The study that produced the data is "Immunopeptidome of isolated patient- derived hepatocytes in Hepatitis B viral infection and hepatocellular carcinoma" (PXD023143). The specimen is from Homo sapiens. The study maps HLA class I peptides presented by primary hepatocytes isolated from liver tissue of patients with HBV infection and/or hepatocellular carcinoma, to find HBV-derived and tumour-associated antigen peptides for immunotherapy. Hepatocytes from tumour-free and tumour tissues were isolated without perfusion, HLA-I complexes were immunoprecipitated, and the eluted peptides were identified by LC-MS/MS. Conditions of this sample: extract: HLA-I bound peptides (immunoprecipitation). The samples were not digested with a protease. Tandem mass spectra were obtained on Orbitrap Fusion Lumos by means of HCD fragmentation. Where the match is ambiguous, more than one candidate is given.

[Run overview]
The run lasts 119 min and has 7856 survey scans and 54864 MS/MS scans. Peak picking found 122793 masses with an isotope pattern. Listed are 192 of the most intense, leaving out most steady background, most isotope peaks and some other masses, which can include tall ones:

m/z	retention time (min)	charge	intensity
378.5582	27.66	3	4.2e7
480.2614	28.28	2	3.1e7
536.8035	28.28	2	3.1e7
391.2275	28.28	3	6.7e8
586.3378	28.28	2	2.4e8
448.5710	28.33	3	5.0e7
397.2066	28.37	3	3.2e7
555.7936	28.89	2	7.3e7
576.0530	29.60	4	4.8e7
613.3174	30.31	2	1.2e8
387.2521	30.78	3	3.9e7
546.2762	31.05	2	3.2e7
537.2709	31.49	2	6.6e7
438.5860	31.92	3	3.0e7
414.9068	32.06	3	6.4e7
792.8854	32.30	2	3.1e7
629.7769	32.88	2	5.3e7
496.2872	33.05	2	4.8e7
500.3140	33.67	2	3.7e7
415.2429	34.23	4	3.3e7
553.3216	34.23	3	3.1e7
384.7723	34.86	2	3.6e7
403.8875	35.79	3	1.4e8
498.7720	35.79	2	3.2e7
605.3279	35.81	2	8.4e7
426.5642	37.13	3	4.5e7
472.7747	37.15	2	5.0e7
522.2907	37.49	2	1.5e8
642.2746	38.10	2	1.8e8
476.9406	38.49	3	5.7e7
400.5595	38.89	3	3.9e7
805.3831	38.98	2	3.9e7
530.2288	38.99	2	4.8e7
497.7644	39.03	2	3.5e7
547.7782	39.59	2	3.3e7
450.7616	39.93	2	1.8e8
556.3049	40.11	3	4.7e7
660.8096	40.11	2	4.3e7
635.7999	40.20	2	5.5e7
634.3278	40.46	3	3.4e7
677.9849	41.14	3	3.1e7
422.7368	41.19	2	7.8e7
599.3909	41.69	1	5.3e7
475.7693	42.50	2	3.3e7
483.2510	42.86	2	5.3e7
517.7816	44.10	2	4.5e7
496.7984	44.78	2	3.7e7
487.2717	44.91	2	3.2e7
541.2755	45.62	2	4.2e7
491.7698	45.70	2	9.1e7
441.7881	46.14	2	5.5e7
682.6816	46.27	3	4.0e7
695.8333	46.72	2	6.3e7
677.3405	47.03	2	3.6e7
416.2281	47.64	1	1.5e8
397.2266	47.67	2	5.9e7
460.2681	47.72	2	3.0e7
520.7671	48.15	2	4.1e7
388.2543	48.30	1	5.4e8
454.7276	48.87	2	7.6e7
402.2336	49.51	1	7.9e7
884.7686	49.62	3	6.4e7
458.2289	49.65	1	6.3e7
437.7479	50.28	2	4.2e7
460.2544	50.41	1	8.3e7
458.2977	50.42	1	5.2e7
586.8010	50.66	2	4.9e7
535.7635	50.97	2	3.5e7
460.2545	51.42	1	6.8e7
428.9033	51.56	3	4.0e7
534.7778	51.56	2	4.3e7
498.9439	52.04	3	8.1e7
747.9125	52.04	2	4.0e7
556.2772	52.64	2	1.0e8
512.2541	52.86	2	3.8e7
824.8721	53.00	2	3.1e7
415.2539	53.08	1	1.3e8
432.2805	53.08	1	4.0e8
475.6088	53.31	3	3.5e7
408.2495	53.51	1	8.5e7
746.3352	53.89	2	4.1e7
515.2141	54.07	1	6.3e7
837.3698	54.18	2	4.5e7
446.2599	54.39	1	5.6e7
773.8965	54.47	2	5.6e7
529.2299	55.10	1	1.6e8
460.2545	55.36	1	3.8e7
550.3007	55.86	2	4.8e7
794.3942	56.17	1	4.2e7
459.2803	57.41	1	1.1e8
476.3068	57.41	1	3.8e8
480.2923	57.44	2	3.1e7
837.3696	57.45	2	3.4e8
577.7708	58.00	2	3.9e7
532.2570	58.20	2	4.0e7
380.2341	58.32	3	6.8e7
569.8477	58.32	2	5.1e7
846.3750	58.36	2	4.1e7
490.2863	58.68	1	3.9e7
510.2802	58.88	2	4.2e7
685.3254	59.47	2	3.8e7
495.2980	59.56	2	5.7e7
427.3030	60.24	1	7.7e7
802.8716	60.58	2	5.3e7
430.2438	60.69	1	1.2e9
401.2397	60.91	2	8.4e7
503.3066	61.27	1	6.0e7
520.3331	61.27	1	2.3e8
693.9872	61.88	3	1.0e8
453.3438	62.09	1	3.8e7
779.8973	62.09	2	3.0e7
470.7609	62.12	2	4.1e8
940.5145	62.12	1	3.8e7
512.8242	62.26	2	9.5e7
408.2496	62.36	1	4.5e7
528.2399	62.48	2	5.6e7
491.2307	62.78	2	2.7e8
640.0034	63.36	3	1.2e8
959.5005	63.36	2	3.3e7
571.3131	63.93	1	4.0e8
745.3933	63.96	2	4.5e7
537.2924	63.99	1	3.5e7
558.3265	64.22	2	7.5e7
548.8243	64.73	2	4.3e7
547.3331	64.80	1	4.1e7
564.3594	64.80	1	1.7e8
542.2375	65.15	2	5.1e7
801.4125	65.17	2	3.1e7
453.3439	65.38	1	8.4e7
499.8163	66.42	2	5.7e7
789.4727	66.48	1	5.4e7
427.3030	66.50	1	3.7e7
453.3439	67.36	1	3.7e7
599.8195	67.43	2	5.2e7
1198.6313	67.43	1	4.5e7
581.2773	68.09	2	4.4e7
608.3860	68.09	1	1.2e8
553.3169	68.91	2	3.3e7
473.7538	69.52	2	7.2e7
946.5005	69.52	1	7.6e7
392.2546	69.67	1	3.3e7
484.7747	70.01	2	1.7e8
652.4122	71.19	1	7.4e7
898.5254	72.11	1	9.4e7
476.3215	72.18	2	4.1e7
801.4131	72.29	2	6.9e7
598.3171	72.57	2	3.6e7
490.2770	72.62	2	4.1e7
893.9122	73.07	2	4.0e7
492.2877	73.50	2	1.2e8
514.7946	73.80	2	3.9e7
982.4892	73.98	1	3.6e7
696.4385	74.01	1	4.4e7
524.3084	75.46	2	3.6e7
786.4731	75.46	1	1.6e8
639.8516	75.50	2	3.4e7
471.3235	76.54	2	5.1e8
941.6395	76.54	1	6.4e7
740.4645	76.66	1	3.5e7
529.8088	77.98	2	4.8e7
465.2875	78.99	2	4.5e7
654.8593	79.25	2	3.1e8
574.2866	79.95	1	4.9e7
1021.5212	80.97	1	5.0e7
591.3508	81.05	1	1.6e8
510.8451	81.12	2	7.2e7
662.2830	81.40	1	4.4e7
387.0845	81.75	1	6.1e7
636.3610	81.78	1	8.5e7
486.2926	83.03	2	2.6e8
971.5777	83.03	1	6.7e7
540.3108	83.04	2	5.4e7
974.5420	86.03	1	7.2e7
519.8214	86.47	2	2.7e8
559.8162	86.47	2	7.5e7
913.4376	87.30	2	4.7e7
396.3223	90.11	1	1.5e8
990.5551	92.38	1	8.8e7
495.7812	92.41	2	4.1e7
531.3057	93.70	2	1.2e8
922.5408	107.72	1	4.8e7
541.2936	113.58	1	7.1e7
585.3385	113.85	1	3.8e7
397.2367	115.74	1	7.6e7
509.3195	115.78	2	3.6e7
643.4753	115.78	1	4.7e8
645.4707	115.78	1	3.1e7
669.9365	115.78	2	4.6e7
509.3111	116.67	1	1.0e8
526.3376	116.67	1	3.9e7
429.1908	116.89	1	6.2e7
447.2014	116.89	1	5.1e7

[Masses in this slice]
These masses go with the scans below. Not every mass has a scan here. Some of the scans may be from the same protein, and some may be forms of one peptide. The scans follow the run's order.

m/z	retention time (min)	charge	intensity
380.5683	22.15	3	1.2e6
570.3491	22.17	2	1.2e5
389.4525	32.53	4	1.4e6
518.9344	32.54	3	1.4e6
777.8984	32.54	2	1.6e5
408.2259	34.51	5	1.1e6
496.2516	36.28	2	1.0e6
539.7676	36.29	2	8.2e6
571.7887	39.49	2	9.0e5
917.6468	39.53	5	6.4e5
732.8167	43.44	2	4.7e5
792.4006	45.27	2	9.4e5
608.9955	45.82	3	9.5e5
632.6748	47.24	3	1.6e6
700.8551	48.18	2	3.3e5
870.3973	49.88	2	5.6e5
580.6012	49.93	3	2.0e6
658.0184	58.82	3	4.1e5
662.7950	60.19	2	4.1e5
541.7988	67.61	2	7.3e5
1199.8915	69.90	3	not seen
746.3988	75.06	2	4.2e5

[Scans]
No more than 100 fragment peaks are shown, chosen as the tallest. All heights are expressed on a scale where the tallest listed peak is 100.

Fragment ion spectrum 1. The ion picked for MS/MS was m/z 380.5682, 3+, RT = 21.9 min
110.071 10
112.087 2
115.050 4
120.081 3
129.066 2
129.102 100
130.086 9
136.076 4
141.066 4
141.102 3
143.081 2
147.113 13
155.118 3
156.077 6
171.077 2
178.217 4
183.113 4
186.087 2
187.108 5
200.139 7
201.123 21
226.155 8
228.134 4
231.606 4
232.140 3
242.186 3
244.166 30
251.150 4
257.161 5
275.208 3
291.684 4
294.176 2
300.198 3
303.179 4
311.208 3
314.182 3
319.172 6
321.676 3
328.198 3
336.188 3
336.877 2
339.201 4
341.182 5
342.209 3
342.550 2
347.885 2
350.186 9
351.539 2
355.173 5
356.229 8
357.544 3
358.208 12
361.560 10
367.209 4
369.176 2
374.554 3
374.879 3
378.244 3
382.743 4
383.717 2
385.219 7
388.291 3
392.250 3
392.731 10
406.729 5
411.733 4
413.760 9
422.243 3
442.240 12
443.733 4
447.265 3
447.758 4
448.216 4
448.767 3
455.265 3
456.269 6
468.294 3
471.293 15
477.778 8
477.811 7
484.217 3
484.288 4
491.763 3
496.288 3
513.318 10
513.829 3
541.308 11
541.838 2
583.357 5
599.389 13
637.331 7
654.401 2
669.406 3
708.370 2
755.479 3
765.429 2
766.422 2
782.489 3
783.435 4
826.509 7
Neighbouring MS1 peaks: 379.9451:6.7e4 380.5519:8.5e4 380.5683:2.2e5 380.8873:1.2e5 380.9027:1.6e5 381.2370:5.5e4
Matched peaks: 147.113 y1 | 244.166 y2 | 358.208 y3 | 471.293 y4 | 599.389 y5 | 300.198 y5²⁺ | 755.479 y7 | 378.244 y7²⁺ | 826.509 y8 | 413.760 y8²⁺ | 477.811 y9²⁺ | 541.838 y11²⁺ | 361.560 y11³⁺ | 115.050 b2 | 186.087 b3 | 314.182 b4 | 385.219 b5 | 442.240 b6 | 541.308 b7 | 669.406 b8 | 782.489 b9 | 448.767 b10²⁺ | 129.102 y1-H2O | 130.086 y1-NH3 | 226.155 y2-H2O | 341.182 y3-NH3 | 291.684 y5-NH3²⁺ | 367.209 b5-H2O | 382.743 b9-H2O²⁺ | 513.318 a7 | 228.134 int. AGV | 257.161 int. GAK | 328.198 int. GAKA | 356.229 int. KIN
Candidate: GGAKAGVKINPK
Chance of being right: 99%

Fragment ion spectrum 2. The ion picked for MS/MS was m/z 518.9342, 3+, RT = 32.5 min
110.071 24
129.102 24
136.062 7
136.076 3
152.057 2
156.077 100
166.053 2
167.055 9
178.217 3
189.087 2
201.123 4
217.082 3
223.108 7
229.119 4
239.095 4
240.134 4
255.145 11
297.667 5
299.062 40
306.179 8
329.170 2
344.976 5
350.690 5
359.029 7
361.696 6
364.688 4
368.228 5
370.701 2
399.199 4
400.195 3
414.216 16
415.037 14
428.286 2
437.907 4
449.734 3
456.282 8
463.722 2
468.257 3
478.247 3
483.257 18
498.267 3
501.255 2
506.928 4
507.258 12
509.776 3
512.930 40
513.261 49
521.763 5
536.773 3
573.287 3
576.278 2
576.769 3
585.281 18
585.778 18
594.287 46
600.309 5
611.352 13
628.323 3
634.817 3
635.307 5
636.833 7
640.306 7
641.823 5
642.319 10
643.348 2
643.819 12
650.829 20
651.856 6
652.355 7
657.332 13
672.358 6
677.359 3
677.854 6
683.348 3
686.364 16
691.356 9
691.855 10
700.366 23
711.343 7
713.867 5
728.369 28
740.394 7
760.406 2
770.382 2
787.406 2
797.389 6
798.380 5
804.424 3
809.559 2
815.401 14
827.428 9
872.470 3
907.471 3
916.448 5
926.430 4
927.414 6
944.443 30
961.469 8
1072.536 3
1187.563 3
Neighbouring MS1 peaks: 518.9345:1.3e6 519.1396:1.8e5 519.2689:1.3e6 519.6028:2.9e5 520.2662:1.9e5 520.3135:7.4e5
Matched peaks: 156.077 y1 | 255.145 y2 | 368.228 y3 | 483.257 y4 | 611.352 y5 | 306.179 y5²⁺ | 740.394 y6 | 370.701 y6²⁺ | 827.428 y7 | 414.216 y7²⁺ | 449.734 y8²⁺ | 478.247 y9²⁺ | 521.763 y10²⁺ | 437.907 y12³⁺ | 713.867 y13²⁺ | 400.195 b3 | 600.309 b5 | 657.332 b6 | 329.170 b6²⁺ | 728.369 b7 | 364.688 b7²⁺ | 815.401 b8 | 944.443 b9 | 1072.536 b10 | 536.773 b10²⁺ | 1187.563 b11 | 594.287 b11²⁺ | 650.829 b12²⁺ | 700.366 b13²⁺ | 297.667 y5-NH3²⁺ | 361.696 y6-H2O²⁺ | 640.306 b6-NH3 | 711.343 b7-NH3 | 797.389 b8-H2O | 798.380 b8-NH3 | 399.199 b8-H2O²⁺ | 926.430 b9-H2O | 927.414 b9-NH3 | 463.722 b9-H2O²⁺ | 585.281 b11-H2O²⁺ | 585.778 b11-NH3²⁺ | 641.823 b12-H2O²⁺ | 642.319 b12-NH3²⁺ | 691.356 b13-H2O²⁺ | 691.855 b13-NH3²⁺ | 787.406 a8 | 916.448 a9 | 512.930 p-H2O³⁺ | 513.261 p-NH3³⁺ | 189.087 int. SE-CO | 201.123 int. IS | 217.082 int. SE | 229.119 int. DI | 456.282 int. KDIV | 110.071 immonium H
Candidate: QDRISGASEKDIVH
Chance of being right: 99%

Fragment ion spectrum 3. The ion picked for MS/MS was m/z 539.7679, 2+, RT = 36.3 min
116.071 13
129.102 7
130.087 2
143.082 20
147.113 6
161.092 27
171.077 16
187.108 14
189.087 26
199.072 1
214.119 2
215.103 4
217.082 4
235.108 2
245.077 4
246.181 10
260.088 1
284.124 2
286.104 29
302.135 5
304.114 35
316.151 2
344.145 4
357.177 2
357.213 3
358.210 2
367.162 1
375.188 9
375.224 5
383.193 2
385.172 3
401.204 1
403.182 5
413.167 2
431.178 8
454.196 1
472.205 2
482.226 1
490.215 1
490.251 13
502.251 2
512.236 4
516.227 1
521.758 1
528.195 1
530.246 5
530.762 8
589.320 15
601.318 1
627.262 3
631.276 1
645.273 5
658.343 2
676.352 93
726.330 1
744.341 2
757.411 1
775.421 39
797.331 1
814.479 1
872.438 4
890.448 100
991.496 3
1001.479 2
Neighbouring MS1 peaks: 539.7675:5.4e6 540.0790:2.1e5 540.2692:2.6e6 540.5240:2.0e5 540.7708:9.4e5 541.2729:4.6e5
Matched peaks: 147.113 y1 | 246.181 y2 | 375.224 y3 | 490.251 y4 | 589.320 y5 | 676.352 y6 | 775.421 y7 | 890.448 y8 | 991.496 y9 | 189.087 b2 | 304.114 b3 | 403.182 b4 | 490.215 b5 | 129.102 y1-H2O | 130.087 y1-NH3 | 357.213 y3-H2O | 658.343 y6-H2O | 757.411 y7-H2O | 872.438 y8-H2O | 171.077 b2-H2O | 286.104 b3-H2O | 385.172 b4-H2O | 472.205 b5-H2O | 161.092 a2 | 375.188 a4 | 530.762 p-H2O²⁺ | 187.108 int. VS | 199.072 int. TD-H2O | 215.103 int. DV | 217.082 int. TD | 245.077 int. DE | 284.124 int. DVS-H2O | 302.135 int. DVS | 316.151 int. TDV | 344.145 int. VDE | 401.204 int. DVSV | 431.178 int. SVDE
Candidate: STDVSVDEVK
Chance of being right: 99%

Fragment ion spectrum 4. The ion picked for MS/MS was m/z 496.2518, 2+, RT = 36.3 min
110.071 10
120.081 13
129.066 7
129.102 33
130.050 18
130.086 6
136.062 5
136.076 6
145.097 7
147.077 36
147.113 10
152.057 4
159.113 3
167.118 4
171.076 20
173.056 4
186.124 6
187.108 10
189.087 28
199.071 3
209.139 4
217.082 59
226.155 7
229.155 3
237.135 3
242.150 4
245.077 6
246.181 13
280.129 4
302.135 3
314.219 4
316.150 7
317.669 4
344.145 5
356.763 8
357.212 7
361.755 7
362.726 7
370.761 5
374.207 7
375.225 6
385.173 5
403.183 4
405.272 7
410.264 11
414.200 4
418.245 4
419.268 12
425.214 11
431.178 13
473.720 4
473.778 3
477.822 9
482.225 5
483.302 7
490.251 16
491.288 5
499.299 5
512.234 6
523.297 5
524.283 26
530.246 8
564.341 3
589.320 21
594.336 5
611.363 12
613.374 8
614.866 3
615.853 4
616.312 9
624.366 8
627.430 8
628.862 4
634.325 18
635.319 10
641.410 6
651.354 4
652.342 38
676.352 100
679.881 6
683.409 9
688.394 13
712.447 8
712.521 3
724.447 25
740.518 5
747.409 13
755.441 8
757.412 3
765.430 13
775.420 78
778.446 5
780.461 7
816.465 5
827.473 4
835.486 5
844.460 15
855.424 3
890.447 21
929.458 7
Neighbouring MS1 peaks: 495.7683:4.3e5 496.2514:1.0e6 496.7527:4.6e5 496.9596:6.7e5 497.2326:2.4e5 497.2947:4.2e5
Against scan 3, this peptide measures about 87.03 Da lighter. Recurring here: scan 3's y1, y2, y3, y4, y5, y6, y7 and y8. Shifted by that mass: that scan's b3 to 217.082 (b2 here), b4 to 316.150 (b3 here), b5 to 403.183 (b4 here).
Matched peaks: 147.113 y1 | 246.181 y2 | 375.225 y3 | 490.251 y4 | 589.320 y5 | 676.352 y6 | 775.420 y7 | 890.447 y8 | 217.082 b2 | 316.150 b3 | 403.183 b4 | 129.102 y1-H2O | 130.086 y1-NH3 | 229.155 y2-NH3 | 357.212 y3-H2O | 757.412 y7-H2O | 199.071 b2-H2O | 385.173 b4-H2O | 189.087 a2 | 302.135 int. DVS | 344.145 int. VDE | 431.178 int. SVDE
Candidate: TDVSVDEVK
Chance of being right: 99%
Another precursor seems to contribute: IQRTPKIQVYSR, 3+, precursor 496.96. Ions: 242.150 b2 | 425.214 y3 | 499.299 b4 | 524.283 y4 | 652.342 y5 | 724.447 b6 | 765.430 y6

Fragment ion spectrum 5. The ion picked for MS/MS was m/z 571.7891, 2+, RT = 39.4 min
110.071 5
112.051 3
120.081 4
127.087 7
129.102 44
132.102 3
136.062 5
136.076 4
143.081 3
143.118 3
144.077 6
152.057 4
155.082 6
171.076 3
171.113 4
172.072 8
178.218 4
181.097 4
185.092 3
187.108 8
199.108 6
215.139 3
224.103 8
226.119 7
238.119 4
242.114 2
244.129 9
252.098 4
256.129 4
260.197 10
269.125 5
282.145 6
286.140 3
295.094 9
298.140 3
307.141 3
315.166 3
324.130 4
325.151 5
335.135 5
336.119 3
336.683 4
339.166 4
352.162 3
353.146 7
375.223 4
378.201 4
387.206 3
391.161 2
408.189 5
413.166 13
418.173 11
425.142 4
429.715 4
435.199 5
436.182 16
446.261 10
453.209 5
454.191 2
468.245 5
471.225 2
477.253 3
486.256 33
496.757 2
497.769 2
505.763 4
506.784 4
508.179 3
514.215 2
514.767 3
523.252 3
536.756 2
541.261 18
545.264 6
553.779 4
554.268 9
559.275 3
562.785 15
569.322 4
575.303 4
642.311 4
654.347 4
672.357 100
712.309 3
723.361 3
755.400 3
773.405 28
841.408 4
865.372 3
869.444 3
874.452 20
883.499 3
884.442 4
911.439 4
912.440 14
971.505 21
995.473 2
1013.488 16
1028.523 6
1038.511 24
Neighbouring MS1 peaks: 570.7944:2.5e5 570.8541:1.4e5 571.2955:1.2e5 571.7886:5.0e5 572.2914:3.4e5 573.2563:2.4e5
Matched peaks: 132.102 y1 | 260.197 y2 | 375.223 y3 | 446.261 y4 | 575.303 y5 | 672.357 y6 | 336.683 y6²⁺ | 773.405 y7 | 387.206 y7²⁺ | 874.452 y8 | 971.505 y9 | 486.256 y9²⁺ | 1028.523 y10 | 514.767 y10²⁺ | 172.072 b2 | 269.125 b3 | 471.225 b5 | 654.347 y6-H2O | 755.400 y7-H2O | 378.201 y7-H2O²⁺ | 477.253 y9-H2O²⁺ | 505.763 y10-H2O²⁺ | 252.098 b3-NH3 | 352.162 b4-H2O | 353.146 b4-NH3 | 453.209 b5-H2O | 454.191 b5-NH3 | 865.372 b9-H2O | 144.077 a2 | 562.785 p-H2O²⁺ | 127.087 int. GP-CO | 155.082 int. GP | 171.113 int. PT-CO | 181.097 int. PT-H2O | 199.108 int. PT | 238.119 int. GPT-H2O | 244.129 int. DK | 256.129 int. GPT | 298.140 int. PEA | 315.166 int. ADK | 413.166 int. PEAD | 541.261 int. PEADK
Candidate: NGPTTPEADKI
Chance of being right: 99%

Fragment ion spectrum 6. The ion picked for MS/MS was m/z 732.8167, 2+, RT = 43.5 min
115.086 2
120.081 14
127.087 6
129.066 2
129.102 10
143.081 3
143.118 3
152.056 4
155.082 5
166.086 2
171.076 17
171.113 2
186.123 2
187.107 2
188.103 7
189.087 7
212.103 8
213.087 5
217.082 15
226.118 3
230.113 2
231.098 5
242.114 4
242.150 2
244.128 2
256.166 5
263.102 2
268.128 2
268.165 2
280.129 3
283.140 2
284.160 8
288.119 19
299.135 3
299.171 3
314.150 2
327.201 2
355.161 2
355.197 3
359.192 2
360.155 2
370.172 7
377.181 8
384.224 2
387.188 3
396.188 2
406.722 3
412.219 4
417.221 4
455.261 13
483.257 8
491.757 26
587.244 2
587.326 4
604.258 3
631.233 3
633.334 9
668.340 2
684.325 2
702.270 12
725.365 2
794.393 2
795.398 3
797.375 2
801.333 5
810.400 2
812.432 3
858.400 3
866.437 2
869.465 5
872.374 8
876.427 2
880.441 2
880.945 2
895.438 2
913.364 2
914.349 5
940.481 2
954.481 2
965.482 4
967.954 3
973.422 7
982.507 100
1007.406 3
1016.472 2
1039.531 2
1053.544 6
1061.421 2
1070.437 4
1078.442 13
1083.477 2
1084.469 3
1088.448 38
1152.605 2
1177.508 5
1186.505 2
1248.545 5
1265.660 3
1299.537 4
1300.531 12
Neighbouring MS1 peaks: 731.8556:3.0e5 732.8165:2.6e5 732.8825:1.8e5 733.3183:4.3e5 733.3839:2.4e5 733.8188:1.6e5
Matched peaks: 166.086 y1 | 280.129 y2 | 377.181 y3 | 1007.406 y8 | 1078.442 y9 | 1177.508 y10 | 1248.545 y11 | 217.082 b2 | 288.119 b3 | 387.188 b4 | 858.400 b8 | 973.422 b9 | 1088.448 b10 | 1299.537 b12 | 263.102 y2-NH3 | 360.155 y3-NH3 | 1061.421 y9-NH3 | 1070.437 b10-H2O | 189.087 a2 | 359.192 a4 | 242.150 int. AVA | 120.081 immonium F
Candidate: SEAVADREDDPNF
Chance of being right: 99%

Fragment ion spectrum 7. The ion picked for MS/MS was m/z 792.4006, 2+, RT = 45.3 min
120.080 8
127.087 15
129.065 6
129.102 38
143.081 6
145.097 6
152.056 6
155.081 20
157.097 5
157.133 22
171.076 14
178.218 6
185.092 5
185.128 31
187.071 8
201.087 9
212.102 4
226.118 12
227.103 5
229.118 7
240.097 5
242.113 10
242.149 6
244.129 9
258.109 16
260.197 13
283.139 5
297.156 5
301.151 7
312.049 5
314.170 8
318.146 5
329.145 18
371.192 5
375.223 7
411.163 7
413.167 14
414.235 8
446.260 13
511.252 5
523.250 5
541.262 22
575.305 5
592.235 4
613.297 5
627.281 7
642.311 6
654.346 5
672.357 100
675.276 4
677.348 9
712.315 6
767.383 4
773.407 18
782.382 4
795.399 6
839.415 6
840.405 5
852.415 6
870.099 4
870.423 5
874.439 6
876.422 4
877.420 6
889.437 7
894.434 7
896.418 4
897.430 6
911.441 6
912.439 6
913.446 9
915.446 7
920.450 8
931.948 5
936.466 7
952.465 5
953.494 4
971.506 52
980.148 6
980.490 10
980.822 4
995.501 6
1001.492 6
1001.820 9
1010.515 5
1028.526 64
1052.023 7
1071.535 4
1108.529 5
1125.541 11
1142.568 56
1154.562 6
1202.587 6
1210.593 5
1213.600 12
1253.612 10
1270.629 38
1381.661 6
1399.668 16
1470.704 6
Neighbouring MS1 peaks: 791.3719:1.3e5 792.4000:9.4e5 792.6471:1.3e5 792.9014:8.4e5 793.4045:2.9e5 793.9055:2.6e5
Compared with scan 5, the neutral mass is about 441.22 Da heavier. The peaks in common include that scan's y2, y3, y4, y5, y6, y7, y9 and y10. Shifted by that mass: scan 5's b2 to 613.297 (b7 here), b5 to 912.439 (b10 here).
Matched peaks: 260.197 y2 | 375.223 y3 | 446.260 y4 | 575.305 y5 | 672.357 y6 | 773.407 y7 | 971.506 y9 | 1028.526 y10 | 1142.568 y11 | 1213.600 y12 | 1270.629 y13 | 1399.668 y14 | 1470.704 y15 | 185.128 b2 | 314.170 b3 | 371.192 b4 | 613.297 b7 | 912.439 b10 | 654.346 y6-H2O | 953.494 y9-H2O | 1010.515 y10-H2O | 1125.541 y11-NH3 | 1253.612 y13-NH3 | 1381.661 y14-H2O | 894.434 b10-H2O | 157.133 a2 | 127.087 int. GP-CO | 129.065 int. GA | 155.081 int. GP | 187.071 int. EG | 201.087 int. AE | 227.103 int. PE | 240.097 int. AEG-H2O | 244.129 int. DK | 258.109 int. AEG | 329.145 int. AEGA | 413.167 int. PEAD | 541.262 int. PEADK
Candidate: IAEGANGPTTPEADKI
Chance of being right: 99%

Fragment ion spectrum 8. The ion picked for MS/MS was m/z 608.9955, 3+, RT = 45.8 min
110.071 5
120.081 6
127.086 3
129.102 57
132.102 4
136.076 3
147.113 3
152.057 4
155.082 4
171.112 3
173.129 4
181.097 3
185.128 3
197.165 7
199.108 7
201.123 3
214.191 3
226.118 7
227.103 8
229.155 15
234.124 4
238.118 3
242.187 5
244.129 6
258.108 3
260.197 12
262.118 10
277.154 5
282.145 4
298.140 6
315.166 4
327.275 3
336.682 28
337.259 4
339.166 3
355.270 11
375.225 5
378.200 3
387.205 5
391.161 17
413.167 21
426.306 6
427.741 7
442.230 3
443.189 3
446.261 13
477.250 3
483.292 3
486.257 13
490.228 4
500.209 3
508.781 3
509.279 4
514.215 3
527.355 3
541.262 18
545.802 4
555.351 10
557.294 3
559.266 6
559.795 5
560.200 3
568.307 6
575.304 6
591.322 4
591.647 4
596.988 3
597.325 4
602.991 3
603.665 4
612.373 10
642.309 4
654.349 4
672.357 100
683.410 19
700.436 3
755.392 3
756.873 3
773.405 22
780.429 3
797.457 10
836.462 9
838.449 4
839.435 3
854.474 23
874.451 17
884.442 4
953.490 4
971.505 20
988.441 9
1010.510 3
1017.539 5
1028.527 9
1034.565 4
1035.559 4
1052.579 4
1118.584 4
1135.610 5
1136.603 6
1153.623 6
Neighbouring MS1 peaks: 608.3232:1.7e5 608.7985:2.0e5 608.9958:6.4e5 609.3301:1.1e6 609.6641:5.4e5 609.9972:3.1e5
Compared with scan 7, the neutral mass is about 241.18 Da heavier. Recurring here: scan 7's y2, y3, y4, y5, y6, y7, y9 and y10. Shifted by that mass: scan 7's b2 to 426.306 (b4 here), b3 to 555.351 (b5 here), b4 to 612.373 (b6 here), b7 to 854.474 (b9 here), b10 to 1153.623 (b12 here).
Matched peaks: 132.102 y1 | 260.197 y2 | 375.225 y3 | 446.261 y4 | 575.304 y5 | 672.357 y6 | 336.682 y6²⁺ | 773.405 y7 | 387.205 y7²⁺ | 874.451 y8 | 971.505 y9 | 486.257 y9²⁺ | 1028.527 y10 | 242.187 b2 | 355.270 b3 | 426.306 b4 | 555.351 b5 | 612.373 b6 | 683.410 b7 | 797.457 b8 | 854.474 b9 | 427.741 b9²⁺ | 1052.579 b11 | 1153.623 b12 | 557.294 y5-H2O | 654.349 y6-H2O | 755.392 y7-H2O | 378.200 y7-H2O²⁺ | 953.490 y9-H2O | 477.250 y9-H2O²⁺ | 1010.510 y10-H2O | 337.259 b3-H2O | 780.429 b8-NH3 | 836.462 b9-H2O | 1034.565 b11-H2O | 1135.610 b12-H2O | 1136.603 b12-NH3 | 568.307 b12-H2O²⁺ | 214.191 a2 | 327.275 a3 | 527.355 a5 | 602.991 p-H2O³⁺ | 127.086 int. GP-CO | 155.082 int. GP | 171.112 int. PT-CO | 181.097 int. PT-H2O | 185.128 int. IA | 199.108 int. PT | 227.103 int. PE | 244.129 int. DK | 258.108 int. AEG | 298.140 int. PEA | 315.166 int. ADK | 413.167 int. PEAD | 541.262 int. PEADK | 1035.559 b11-H2O isotope
Candidate: KIIAEGANGPTTPEADKI
Chance of being right: 99%

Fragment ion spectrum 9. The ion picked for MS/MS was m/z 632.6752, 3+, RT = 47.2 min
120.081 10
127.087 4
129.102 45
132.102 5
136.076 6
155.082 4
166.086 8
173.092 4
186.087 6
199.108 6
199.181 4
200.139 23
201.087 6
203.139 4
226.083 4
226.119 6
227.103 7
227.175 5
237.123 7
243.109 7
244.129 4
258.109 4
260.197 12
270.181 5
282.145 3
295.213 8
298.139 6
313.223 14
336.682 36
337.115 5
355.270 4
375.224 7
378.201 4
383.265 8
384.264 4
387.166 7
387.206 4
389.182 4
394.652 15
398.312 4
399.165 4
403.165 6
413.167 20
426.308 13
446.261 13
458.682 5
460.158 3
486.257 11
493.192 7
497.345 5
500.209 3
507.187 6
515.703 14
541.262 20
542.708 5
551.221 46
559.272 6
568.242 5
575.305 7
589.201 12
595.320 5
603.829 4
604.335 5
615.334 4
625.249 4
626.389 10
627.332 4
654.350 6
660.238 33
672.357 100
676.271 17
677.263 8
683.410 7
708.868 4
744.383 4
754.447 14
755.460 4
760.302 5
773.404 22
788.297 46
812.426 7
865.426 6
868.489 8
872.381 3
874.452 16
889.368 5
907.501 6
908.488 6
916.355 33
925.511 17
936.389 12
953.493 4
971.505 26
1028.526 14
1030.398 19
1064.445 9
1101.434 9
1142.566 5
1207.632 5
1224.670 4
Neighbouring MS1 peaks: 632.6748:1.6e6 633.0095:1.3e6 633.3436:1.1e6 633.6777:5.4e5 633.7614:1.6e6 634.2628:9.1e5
Against scan 8, the neutral mass is about 71.04 Da heavier. Shared peaks include scan 8's y6, y6²⁺, y7, y7²⁺, y8, y9, y9²⁺ and y10. Moved by the same mass: that scan's b2 to 313.223 (b3 here), b3 to 426.308 (b4 here), b4 to 497.345 (b5 here), b5 to 626.389 (b6 here), b6 to 683.410 (b7 here).
Matched peaks: 132.102 y1 | 260.197 y2 | 375.224 y3 | 446.261 y4 | 575.305 y5 | 672.357 y6 | 336.682 y6²⁺ | 773.404 y7 | 387.206 y7²⁺ | 874.452 y8 | 971.505 y9 | 486.257 y9²⁺ | 1028.526 y10 | 1142.566 y11 | 200.139 b2 | 313.223 b3 | 426.308 b4 | 497.345 b5 | 626.389 b6 | 683.410 b7 | 754.447 b8 | 868.489 b9 | 925.511 b10 | 1224.670 b13 | 654.350 y6-H2O | 378.201 y7-H2O²⁺ | 953.493 y9-H2O | 295.213 b3-H2O | 907.501 b10-H2O | 908.488 b10-NH3 | 1207.632 b13-NH3 | 603.829 b13-H2O²⁺ | 398.312 a4 | 127.087 int. GP-CO | 155.082 int. GP | 173.092 int. AE-CO | 186.087 int. AN | 199.108 int. PT | 199.181 int. II-CO | 201.087 int. AE | 227.103 int. PE | 227.175 int. II | 243.109 int. GAN | 244.129 int. DK | 258.109 int. AEG | 298.139 int. PEA | 355.270 int. KII | 413.167 int. PEAD | 541.262 int. PEADK | 604.335 b13-H2O²⁺ isotope
Candidate: AKIIAEGANGPTTPEADKI
Chance of being right: 99%

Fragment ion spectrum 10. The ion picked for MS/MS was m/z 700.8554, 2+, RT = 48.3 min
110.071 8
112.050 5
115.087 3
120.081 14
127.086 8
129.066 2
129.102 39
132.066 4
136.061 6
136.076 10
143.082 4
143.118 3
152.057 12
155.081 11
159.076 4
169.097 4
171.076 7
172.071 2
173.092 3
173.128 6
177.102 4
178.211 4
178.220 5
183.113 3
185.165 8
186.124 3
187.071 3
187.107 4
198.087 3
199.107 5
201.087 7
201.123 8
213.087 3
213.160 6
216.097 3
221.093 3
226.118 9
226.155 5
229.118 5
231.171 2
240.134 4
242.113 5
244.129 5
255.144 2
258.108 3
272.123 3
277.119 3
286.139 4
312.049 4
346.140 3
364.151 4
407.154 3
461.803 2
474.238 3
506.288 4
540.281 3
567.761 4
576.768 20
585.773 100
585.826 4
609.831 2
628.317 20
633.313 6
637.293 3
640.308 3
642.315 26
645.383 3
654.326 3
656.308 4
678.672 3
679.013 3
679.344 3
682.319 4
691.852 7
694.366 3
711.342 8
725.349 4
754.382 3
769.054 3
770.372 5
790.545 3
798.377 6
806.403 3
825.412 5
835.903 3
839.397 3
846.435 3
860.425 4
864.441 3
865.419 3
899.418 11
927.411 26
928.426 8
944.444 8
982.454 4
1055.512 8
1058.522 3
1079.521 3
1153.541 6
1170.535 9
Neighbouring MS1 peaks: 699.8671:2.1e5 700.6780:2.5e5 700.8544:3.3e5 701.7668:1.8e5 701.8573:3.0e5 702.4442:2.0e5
Matched peaks: 231.171 y2 | 640.308 b6 | 711.342 b7 | 798.377 b8 | 927.411 b9 | 1055.512 b10 | 1170.535 b11 | 585.773 b11²⁺ | 642.315 b12²⁺ | 213.160 y2-H2O | 576.768 b11-H2O²⁺ | 633.313 b12-H2O²⁺ | 899.418 a9 | 691.852 p-H2O²⁺ | 198.087 int. SGA-H2O | 216.097 int. SGA
Candidate: [-17.0265]-QDRISGASEKDIV
Chance of being right: 90%

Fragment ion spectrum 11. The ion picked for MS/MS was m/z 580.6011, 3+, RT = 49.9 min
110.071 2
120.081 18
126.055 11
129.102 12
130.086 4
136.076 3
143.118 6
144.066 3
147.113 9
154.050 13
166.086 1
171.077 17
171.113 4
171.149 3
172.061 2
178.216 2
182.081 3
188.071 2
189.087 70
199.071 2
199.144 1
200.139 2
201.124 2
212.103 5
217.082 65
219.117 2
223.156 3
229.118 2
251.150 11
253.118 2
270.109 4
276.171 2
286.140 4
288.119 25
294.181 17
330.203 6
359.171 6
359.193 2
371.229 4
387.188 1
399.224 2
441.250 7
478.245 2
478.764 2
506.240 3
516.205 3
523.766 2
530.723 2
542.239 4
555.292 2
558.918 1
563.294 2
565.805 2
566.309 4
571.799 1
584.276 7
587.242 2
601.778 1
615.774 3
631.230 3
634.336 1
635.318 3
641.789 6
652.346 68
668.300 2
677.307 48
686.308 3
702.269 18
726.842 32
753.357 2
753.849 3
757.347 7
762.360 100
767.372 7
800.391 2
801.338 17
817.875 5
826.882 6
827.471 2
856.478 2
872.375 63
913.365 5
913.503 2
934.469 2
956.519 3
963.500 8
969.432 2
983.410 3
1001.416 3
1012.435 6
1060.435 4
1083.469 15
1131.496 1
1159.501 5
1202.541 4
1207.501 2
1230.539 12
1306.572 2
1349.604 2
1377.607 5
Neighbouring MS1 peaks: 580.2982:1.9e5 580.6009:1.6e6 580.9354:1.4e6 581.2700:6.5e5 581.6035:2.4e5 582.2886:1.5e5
Against scan 6, this peptide measures about 275.16 Da heavier. Shared peaks include that scan's b2, b3 and b4. Shifted by that mass: scan 6's y1 to 441.250 (y3 here), y2 to 555.292 (y4 here), y3 to 652.346 (y5 here).
Matched peaks: 147.113 y1 | 294.181 y2 | 441.250 y3 | 555.292 y4 | 652.346 y5 | 767.372 y6 | 584.276 y9²⁺ | 641.789 y10²⁺ | 677.307 y11²⁺ | 726.842 y12²⁺ | 762.360 y13²⁺ | 826.882 y14²⁺ | 217.082 b2 | 288.119 b3 | 387.188 b4 | 129.102 y1-H2O | 130.086 y1-NH3 | 276.171 y2-H2O | 635.318 y5-NH3 | 668.300 y11-H2O²⁺ | 753.357 y13-H2O²⁺ | 753.849 y13-NH3²⁺ | 817.875 y14-H2O²⁺ | 199.071 b2-H2O | 270.109 b3-H2O | 189.087 a2 | 359.193 a4 | 143.118 int. AV-CO | 171.113 int. AV | 212.103 int. PN | 286.140 int. VAD | 359.171 int. PNF | 506.240 int. PNFF | 516.205 int. DRED | 120.081 immonium F
Candidate: SEAVADREDDPNFFK
Chance of being right: 99%

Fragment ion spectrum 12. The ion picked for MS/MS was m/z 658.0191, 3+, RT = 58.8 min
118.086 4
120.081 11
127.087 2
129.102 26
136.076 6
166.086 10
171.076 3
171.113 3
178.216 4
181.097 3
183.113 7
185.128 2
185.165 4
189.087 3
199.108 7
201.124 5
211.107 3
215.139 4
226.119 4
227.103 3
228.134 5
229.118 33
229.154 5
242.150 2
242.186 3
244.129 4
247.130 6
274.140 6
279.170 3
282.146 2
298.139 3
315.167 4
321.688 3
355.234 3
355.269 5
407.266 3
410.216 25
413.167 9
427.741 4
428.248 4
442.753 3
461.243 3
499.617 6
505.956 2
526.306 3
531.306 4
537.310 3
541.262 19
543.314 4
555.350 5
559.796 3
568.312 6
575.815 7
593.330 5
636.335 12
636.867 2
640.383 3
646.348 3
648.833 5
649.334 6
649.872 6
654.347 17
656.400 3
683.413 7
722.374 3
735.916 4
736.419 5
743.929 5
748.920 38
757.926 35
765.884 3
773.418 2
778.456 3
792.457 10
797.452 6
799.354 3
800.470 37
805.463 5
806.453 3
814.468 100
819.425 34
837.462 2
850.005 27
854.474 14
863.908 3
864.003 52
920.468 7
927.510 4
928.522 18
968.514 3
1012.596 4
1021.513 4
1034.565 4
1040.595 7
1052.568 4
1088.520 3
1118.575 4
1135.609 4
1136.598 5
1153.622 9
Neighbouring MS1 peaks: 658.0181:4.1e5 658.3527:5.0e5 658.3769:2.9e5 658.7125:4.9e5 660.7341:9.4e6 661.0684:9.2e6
Compared with scan 8, this peptide measures about 147.07 Da heavier. Shared peaks include scan 8's b3, b5, b7, b8, b9, b9²⁺, b11 and b12. Moved by the same mass: that scan's y1 to 279.170 (y2 here), y2 to 407.266 (y3 here), y4 to 593.330 (y5 here), y5 to 722.374 (y6 here), y6 to 819.425 (y7 here).
Matched peaks: 166.086 y1 | 279.170 y2 | 407.266 y3 | 593.330 y5 | 722.374 y6 | 819.425 y7 | 410.216 y7²⁺ | 920.468 y8 | 1021.513 y9 | 1118.575 y10 | 559.796 y10²⁺ | 242.186 b2 | 355.269 b3 | 555.350 b5 | 683.413 b7 | 797.452 b8 | 854.474 b9 | 427.741 b9²⁺ | 1052.568 b11 | 1153.622 b12 | 1034.565 b11-H2O | 1135.609 b12-H2O | 1136.598 b12-NH3 | 568.312 b12-H2O²⁺ | 298.139 int. PEA | 315.167 int. ADK | 413.167 int. PEAD | 428.248 int. ADKI | 541.262 int. PEADK | 654.347 int. PEADKI | 120.081 immonium F
Candidate: KIIAEGANGPTTPEADKIF
Chance of being right: 99%

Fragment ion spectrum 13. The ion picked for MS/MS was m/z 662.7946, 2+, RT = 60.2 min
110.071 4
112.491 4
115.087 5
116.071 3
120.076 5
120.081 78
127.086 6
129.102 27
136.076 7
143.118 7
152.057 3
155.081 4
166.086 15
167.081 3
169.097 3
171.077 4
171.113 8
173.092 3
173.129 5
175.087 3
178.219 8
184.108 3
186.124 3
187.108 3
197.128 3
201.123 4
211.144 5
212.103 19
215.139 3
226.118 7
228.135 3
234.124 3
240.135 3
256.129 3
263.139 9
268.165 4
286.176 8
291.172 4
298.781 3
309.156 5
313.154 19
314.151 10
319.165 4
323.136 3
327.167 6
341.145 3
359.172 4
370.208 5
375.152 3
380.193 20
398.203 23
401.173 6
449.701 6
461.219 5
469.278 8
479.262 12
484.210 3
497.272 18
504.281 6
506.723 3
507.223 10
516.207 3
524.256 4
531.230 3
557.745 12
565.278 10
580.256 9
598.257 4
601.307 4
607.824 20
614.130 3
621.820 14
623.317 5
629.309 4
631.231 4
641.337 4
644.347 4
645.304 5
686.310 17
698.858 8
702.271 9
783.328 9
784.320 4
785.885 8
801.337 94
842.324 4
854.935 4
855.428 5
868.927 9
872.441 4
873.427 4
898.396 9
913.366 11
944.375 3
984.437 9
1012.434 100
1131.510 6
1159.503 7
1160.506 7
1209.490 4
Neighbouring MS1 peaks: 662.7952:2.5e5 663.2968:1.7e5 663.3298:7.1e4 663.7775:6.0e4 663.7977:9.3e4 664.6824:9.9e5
Matched peaks: 166.086 y1 | 313.154 y2 | 524.256 y4 | 171.113 b2 | 686.310 b6 | 801.337 b7 | 401.173 b7²⁺ | 898.396 b8 | 449.701 b8²⁺ | 1012.434 b9 | 506.723 b9²⁺ | 1159.503 b10 | 580.256 b10²⁺ | 507.223 y4-NH3 | 783.328 b7-H2O | 143.118 a2 | 984.437 a9 | 1131.510 a10 | 184.108 int. PN-CO | 212.103 int. PN | 359.172 int. PNF | 516.207 int. DRED | 120.081 immonium F | 1160.506 b10 isotope
Candidate: VADREDDPNFF
Chance of being right: 99%

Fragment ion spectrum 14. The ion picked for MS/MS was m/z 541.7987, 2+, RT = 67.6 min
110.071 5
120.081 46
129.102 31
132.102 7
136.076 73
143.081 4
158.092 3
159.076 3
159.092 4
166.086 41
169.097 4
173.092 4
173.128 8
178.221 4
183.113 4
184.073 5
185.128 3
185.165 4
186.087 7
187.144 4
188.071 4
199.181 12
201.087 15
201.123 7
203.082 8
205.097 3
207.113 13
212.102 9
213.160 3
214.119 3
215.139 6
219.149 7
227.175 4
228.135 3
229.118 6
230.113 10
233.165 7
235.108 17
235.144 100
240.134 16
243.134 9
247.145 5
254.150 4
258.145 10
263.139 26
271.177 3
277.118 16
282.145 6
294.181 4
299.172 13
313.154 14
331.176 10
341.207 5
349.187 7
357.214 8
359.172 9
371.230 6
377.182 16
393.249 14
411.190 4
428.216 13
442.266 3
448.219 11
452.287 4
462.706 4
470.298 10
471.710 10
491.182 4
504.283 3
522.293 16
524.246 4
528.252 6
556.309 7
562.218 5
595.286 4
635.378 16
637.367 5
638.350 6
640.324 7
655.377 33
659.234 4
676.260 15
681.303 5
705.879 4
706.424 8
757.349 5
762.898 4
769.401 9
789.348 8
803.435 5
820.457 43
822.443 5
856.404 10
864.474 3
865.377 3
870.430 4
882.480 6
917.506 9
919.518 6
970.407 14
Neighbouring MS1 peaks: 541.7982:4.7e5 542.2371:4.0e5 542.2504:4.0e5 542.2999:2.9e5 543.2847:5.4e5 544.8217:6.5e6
Matched peaks: 166.086 y1 | 393.249 y3 | 522.293 y4 | 635.378 y5 | 820.457 y7 | 919.518 y8 | 263.139 b2 | 377.182 b3 | 448.219 b4 | 917.506 b8 | 247.145 y2-H2O | 504.283 y4-H2O | 803.435 y7-NH3 | 359.172 b3-H2O | 235.144 a2 | 349.187 a3 | 158.092 int. NA-CO | 185.128 int. AI | 186.087 int. NA | 214.119 int. VN | 215.139 int. IE-CO | 240.134 int. EK-H2O | 243.134 int. IE | 258.145 int. EK | 299.172 int. NAI | 357.214 int. EKV | 371.230 int. IEK | 428.216 int. NAIE | 442.266 int. AIEK | 470.298 int. IEKV | 120.081 immonium F | 136.076 immonium Y
Candidate: YVNAIEKVF
Chance of being right: 99%

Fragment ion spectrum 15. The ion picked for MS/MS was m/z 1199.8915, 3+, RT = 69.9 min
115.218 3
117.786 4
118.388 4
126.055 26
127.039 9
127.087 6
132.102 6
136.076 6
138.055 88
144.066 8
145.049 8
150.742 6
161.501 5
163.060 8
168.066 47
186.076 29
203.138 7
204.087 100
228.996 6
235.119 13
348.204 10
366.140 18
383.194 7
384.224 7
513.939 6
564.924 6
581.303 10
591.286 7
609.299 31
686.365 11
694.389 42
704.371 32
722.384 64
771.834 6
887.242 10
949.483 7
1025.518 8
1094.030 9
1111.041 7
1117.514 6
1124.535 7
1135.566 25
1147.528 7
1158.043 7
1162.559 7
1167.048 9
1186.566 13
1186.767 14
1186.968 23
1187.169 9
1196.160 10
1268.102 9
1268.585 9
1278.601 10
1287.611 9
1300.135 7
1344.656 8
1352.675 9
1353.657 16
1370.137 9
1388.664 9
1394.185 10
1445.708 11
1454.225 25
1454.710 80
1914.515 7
Matched peaks: no assignments
Candidate: not identified

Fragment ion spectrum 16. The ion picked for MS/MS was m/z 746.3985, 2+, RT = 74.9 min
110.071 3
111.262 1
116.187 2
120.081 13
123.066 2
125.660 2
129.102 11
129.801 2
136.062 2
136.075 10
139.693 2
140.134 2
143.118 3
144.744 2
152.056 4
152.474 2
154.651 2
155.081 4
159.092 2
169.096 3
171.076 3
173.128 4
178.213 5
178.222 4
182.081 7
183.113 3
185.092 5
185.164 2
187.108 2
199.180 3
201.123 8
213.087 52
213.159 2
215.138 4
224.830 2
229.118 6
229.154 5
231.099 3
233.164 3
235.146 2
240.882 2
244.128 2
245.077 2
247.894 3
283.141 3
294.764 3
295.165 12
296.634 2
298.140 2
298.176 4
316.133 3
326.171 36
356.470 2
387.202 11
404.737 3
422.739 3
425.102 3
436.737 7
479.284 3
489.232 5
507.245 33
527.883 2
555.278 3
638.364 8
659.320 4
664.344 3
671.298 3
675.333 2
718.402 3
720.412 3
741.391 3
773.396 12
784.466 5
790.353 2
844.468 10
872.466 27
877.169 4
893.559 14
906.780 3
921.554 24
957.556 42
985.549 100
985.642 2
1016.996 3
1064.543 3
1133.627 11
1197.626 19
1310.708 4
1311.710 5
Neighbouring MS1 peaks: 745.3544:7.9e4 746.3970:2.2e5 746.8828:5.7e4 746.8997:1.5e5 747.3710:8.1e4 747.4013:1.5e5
Matched peaks: 182.081 y1 | 295.165 y2 | 507.245 y4 | 773.396 b6 | 387.202 b6²⁺ | 872.466 b7 | 436.737 b7²⁺ | 985.549 b8 | 1197.626 b10 | 1310.708 b11 | 489.232 y4-H2O | 921.554 b8-CH4SO | 1133.627 b10-CH4SO | 215.138 a2 | 844.468 a7 | 957.556 a8 | 326.171 int. IPD | 136.075 immonium Y | 1311.710 b11 isotope
Candidate: LERNIM[+15.9949]VIPDLY
Chance of being right: 90%

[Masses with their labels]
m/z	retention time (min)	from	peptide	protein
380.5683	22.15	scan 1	GGAKAGVKINPK	GLUD1 (or a close relative)
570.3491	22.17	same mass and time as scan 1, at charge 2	GGAKAGVKINPK	GLUD1 (or a close relative)
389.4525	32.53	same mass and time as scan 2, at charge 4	QDRISGASEKDIVH	GLUD1
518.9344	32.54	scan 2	QDRISGASEKDIVH	GLUD1
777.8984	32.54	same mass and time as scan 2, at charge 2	QDRISGASEKDIVH	GLUD1
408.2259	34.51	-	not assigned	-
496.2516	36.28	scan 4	TDVSVDEVK	GLUD1 (or a close relative)
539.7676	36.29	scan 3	STDVSVDEVK	GLUD1 (or a close relative)
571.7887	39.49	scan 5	NGPTTPEADKI	GLUD1 (or a close relative)
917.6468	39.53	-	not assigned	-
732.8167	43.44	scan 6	SEAVADREDDPNF	GLUD1
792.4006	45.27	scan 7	IAEGANGPTTPEADKI	GLUD1 (or a close relative)
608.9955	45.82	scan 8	KIIAEGANGPTTPEADKI	GLUD1 (or a close relative)
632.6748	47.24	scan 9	AKIIAEGANGPTTPEADKI	GLUD1 (or a close relative)
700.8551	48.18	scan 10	[-17.0265]-QDRISGASEKDIV	GLUD1
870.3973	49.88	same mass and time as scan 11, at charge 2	SEAVADREDDPNFFK	GLUD1
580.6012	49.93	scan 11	SEAVADREDDPNFFK	GLUD1
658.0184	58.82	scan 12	KIIAEGANGPTTPEADKIF	GLUD1 (or a close relative)
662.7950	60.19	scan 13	VADREDDPNFF	GLUD1 (or a close relative)
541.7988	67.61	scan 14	YVNAIEKVF	GLUD1 (or a close relative)
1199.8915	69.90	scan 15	not assigned	-
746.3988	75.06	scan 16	LERNIM[+15.9949]VIPDLY	GLUD1

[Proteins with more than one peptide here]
- Scans 1, 2, 3, 4, 5, 6, 7, 8, 9, 10, 11, 12, 13, 14 and 16: 15 peptides of Glutamate dehydrogenase 1, mitochondrial (GLUD1, P00367). These scans cover residues 54-68, 153-162, 180-191, 398-429, 494-507 and 539-547 of its 558 residues. 10 of the peptides could also come from a close relative.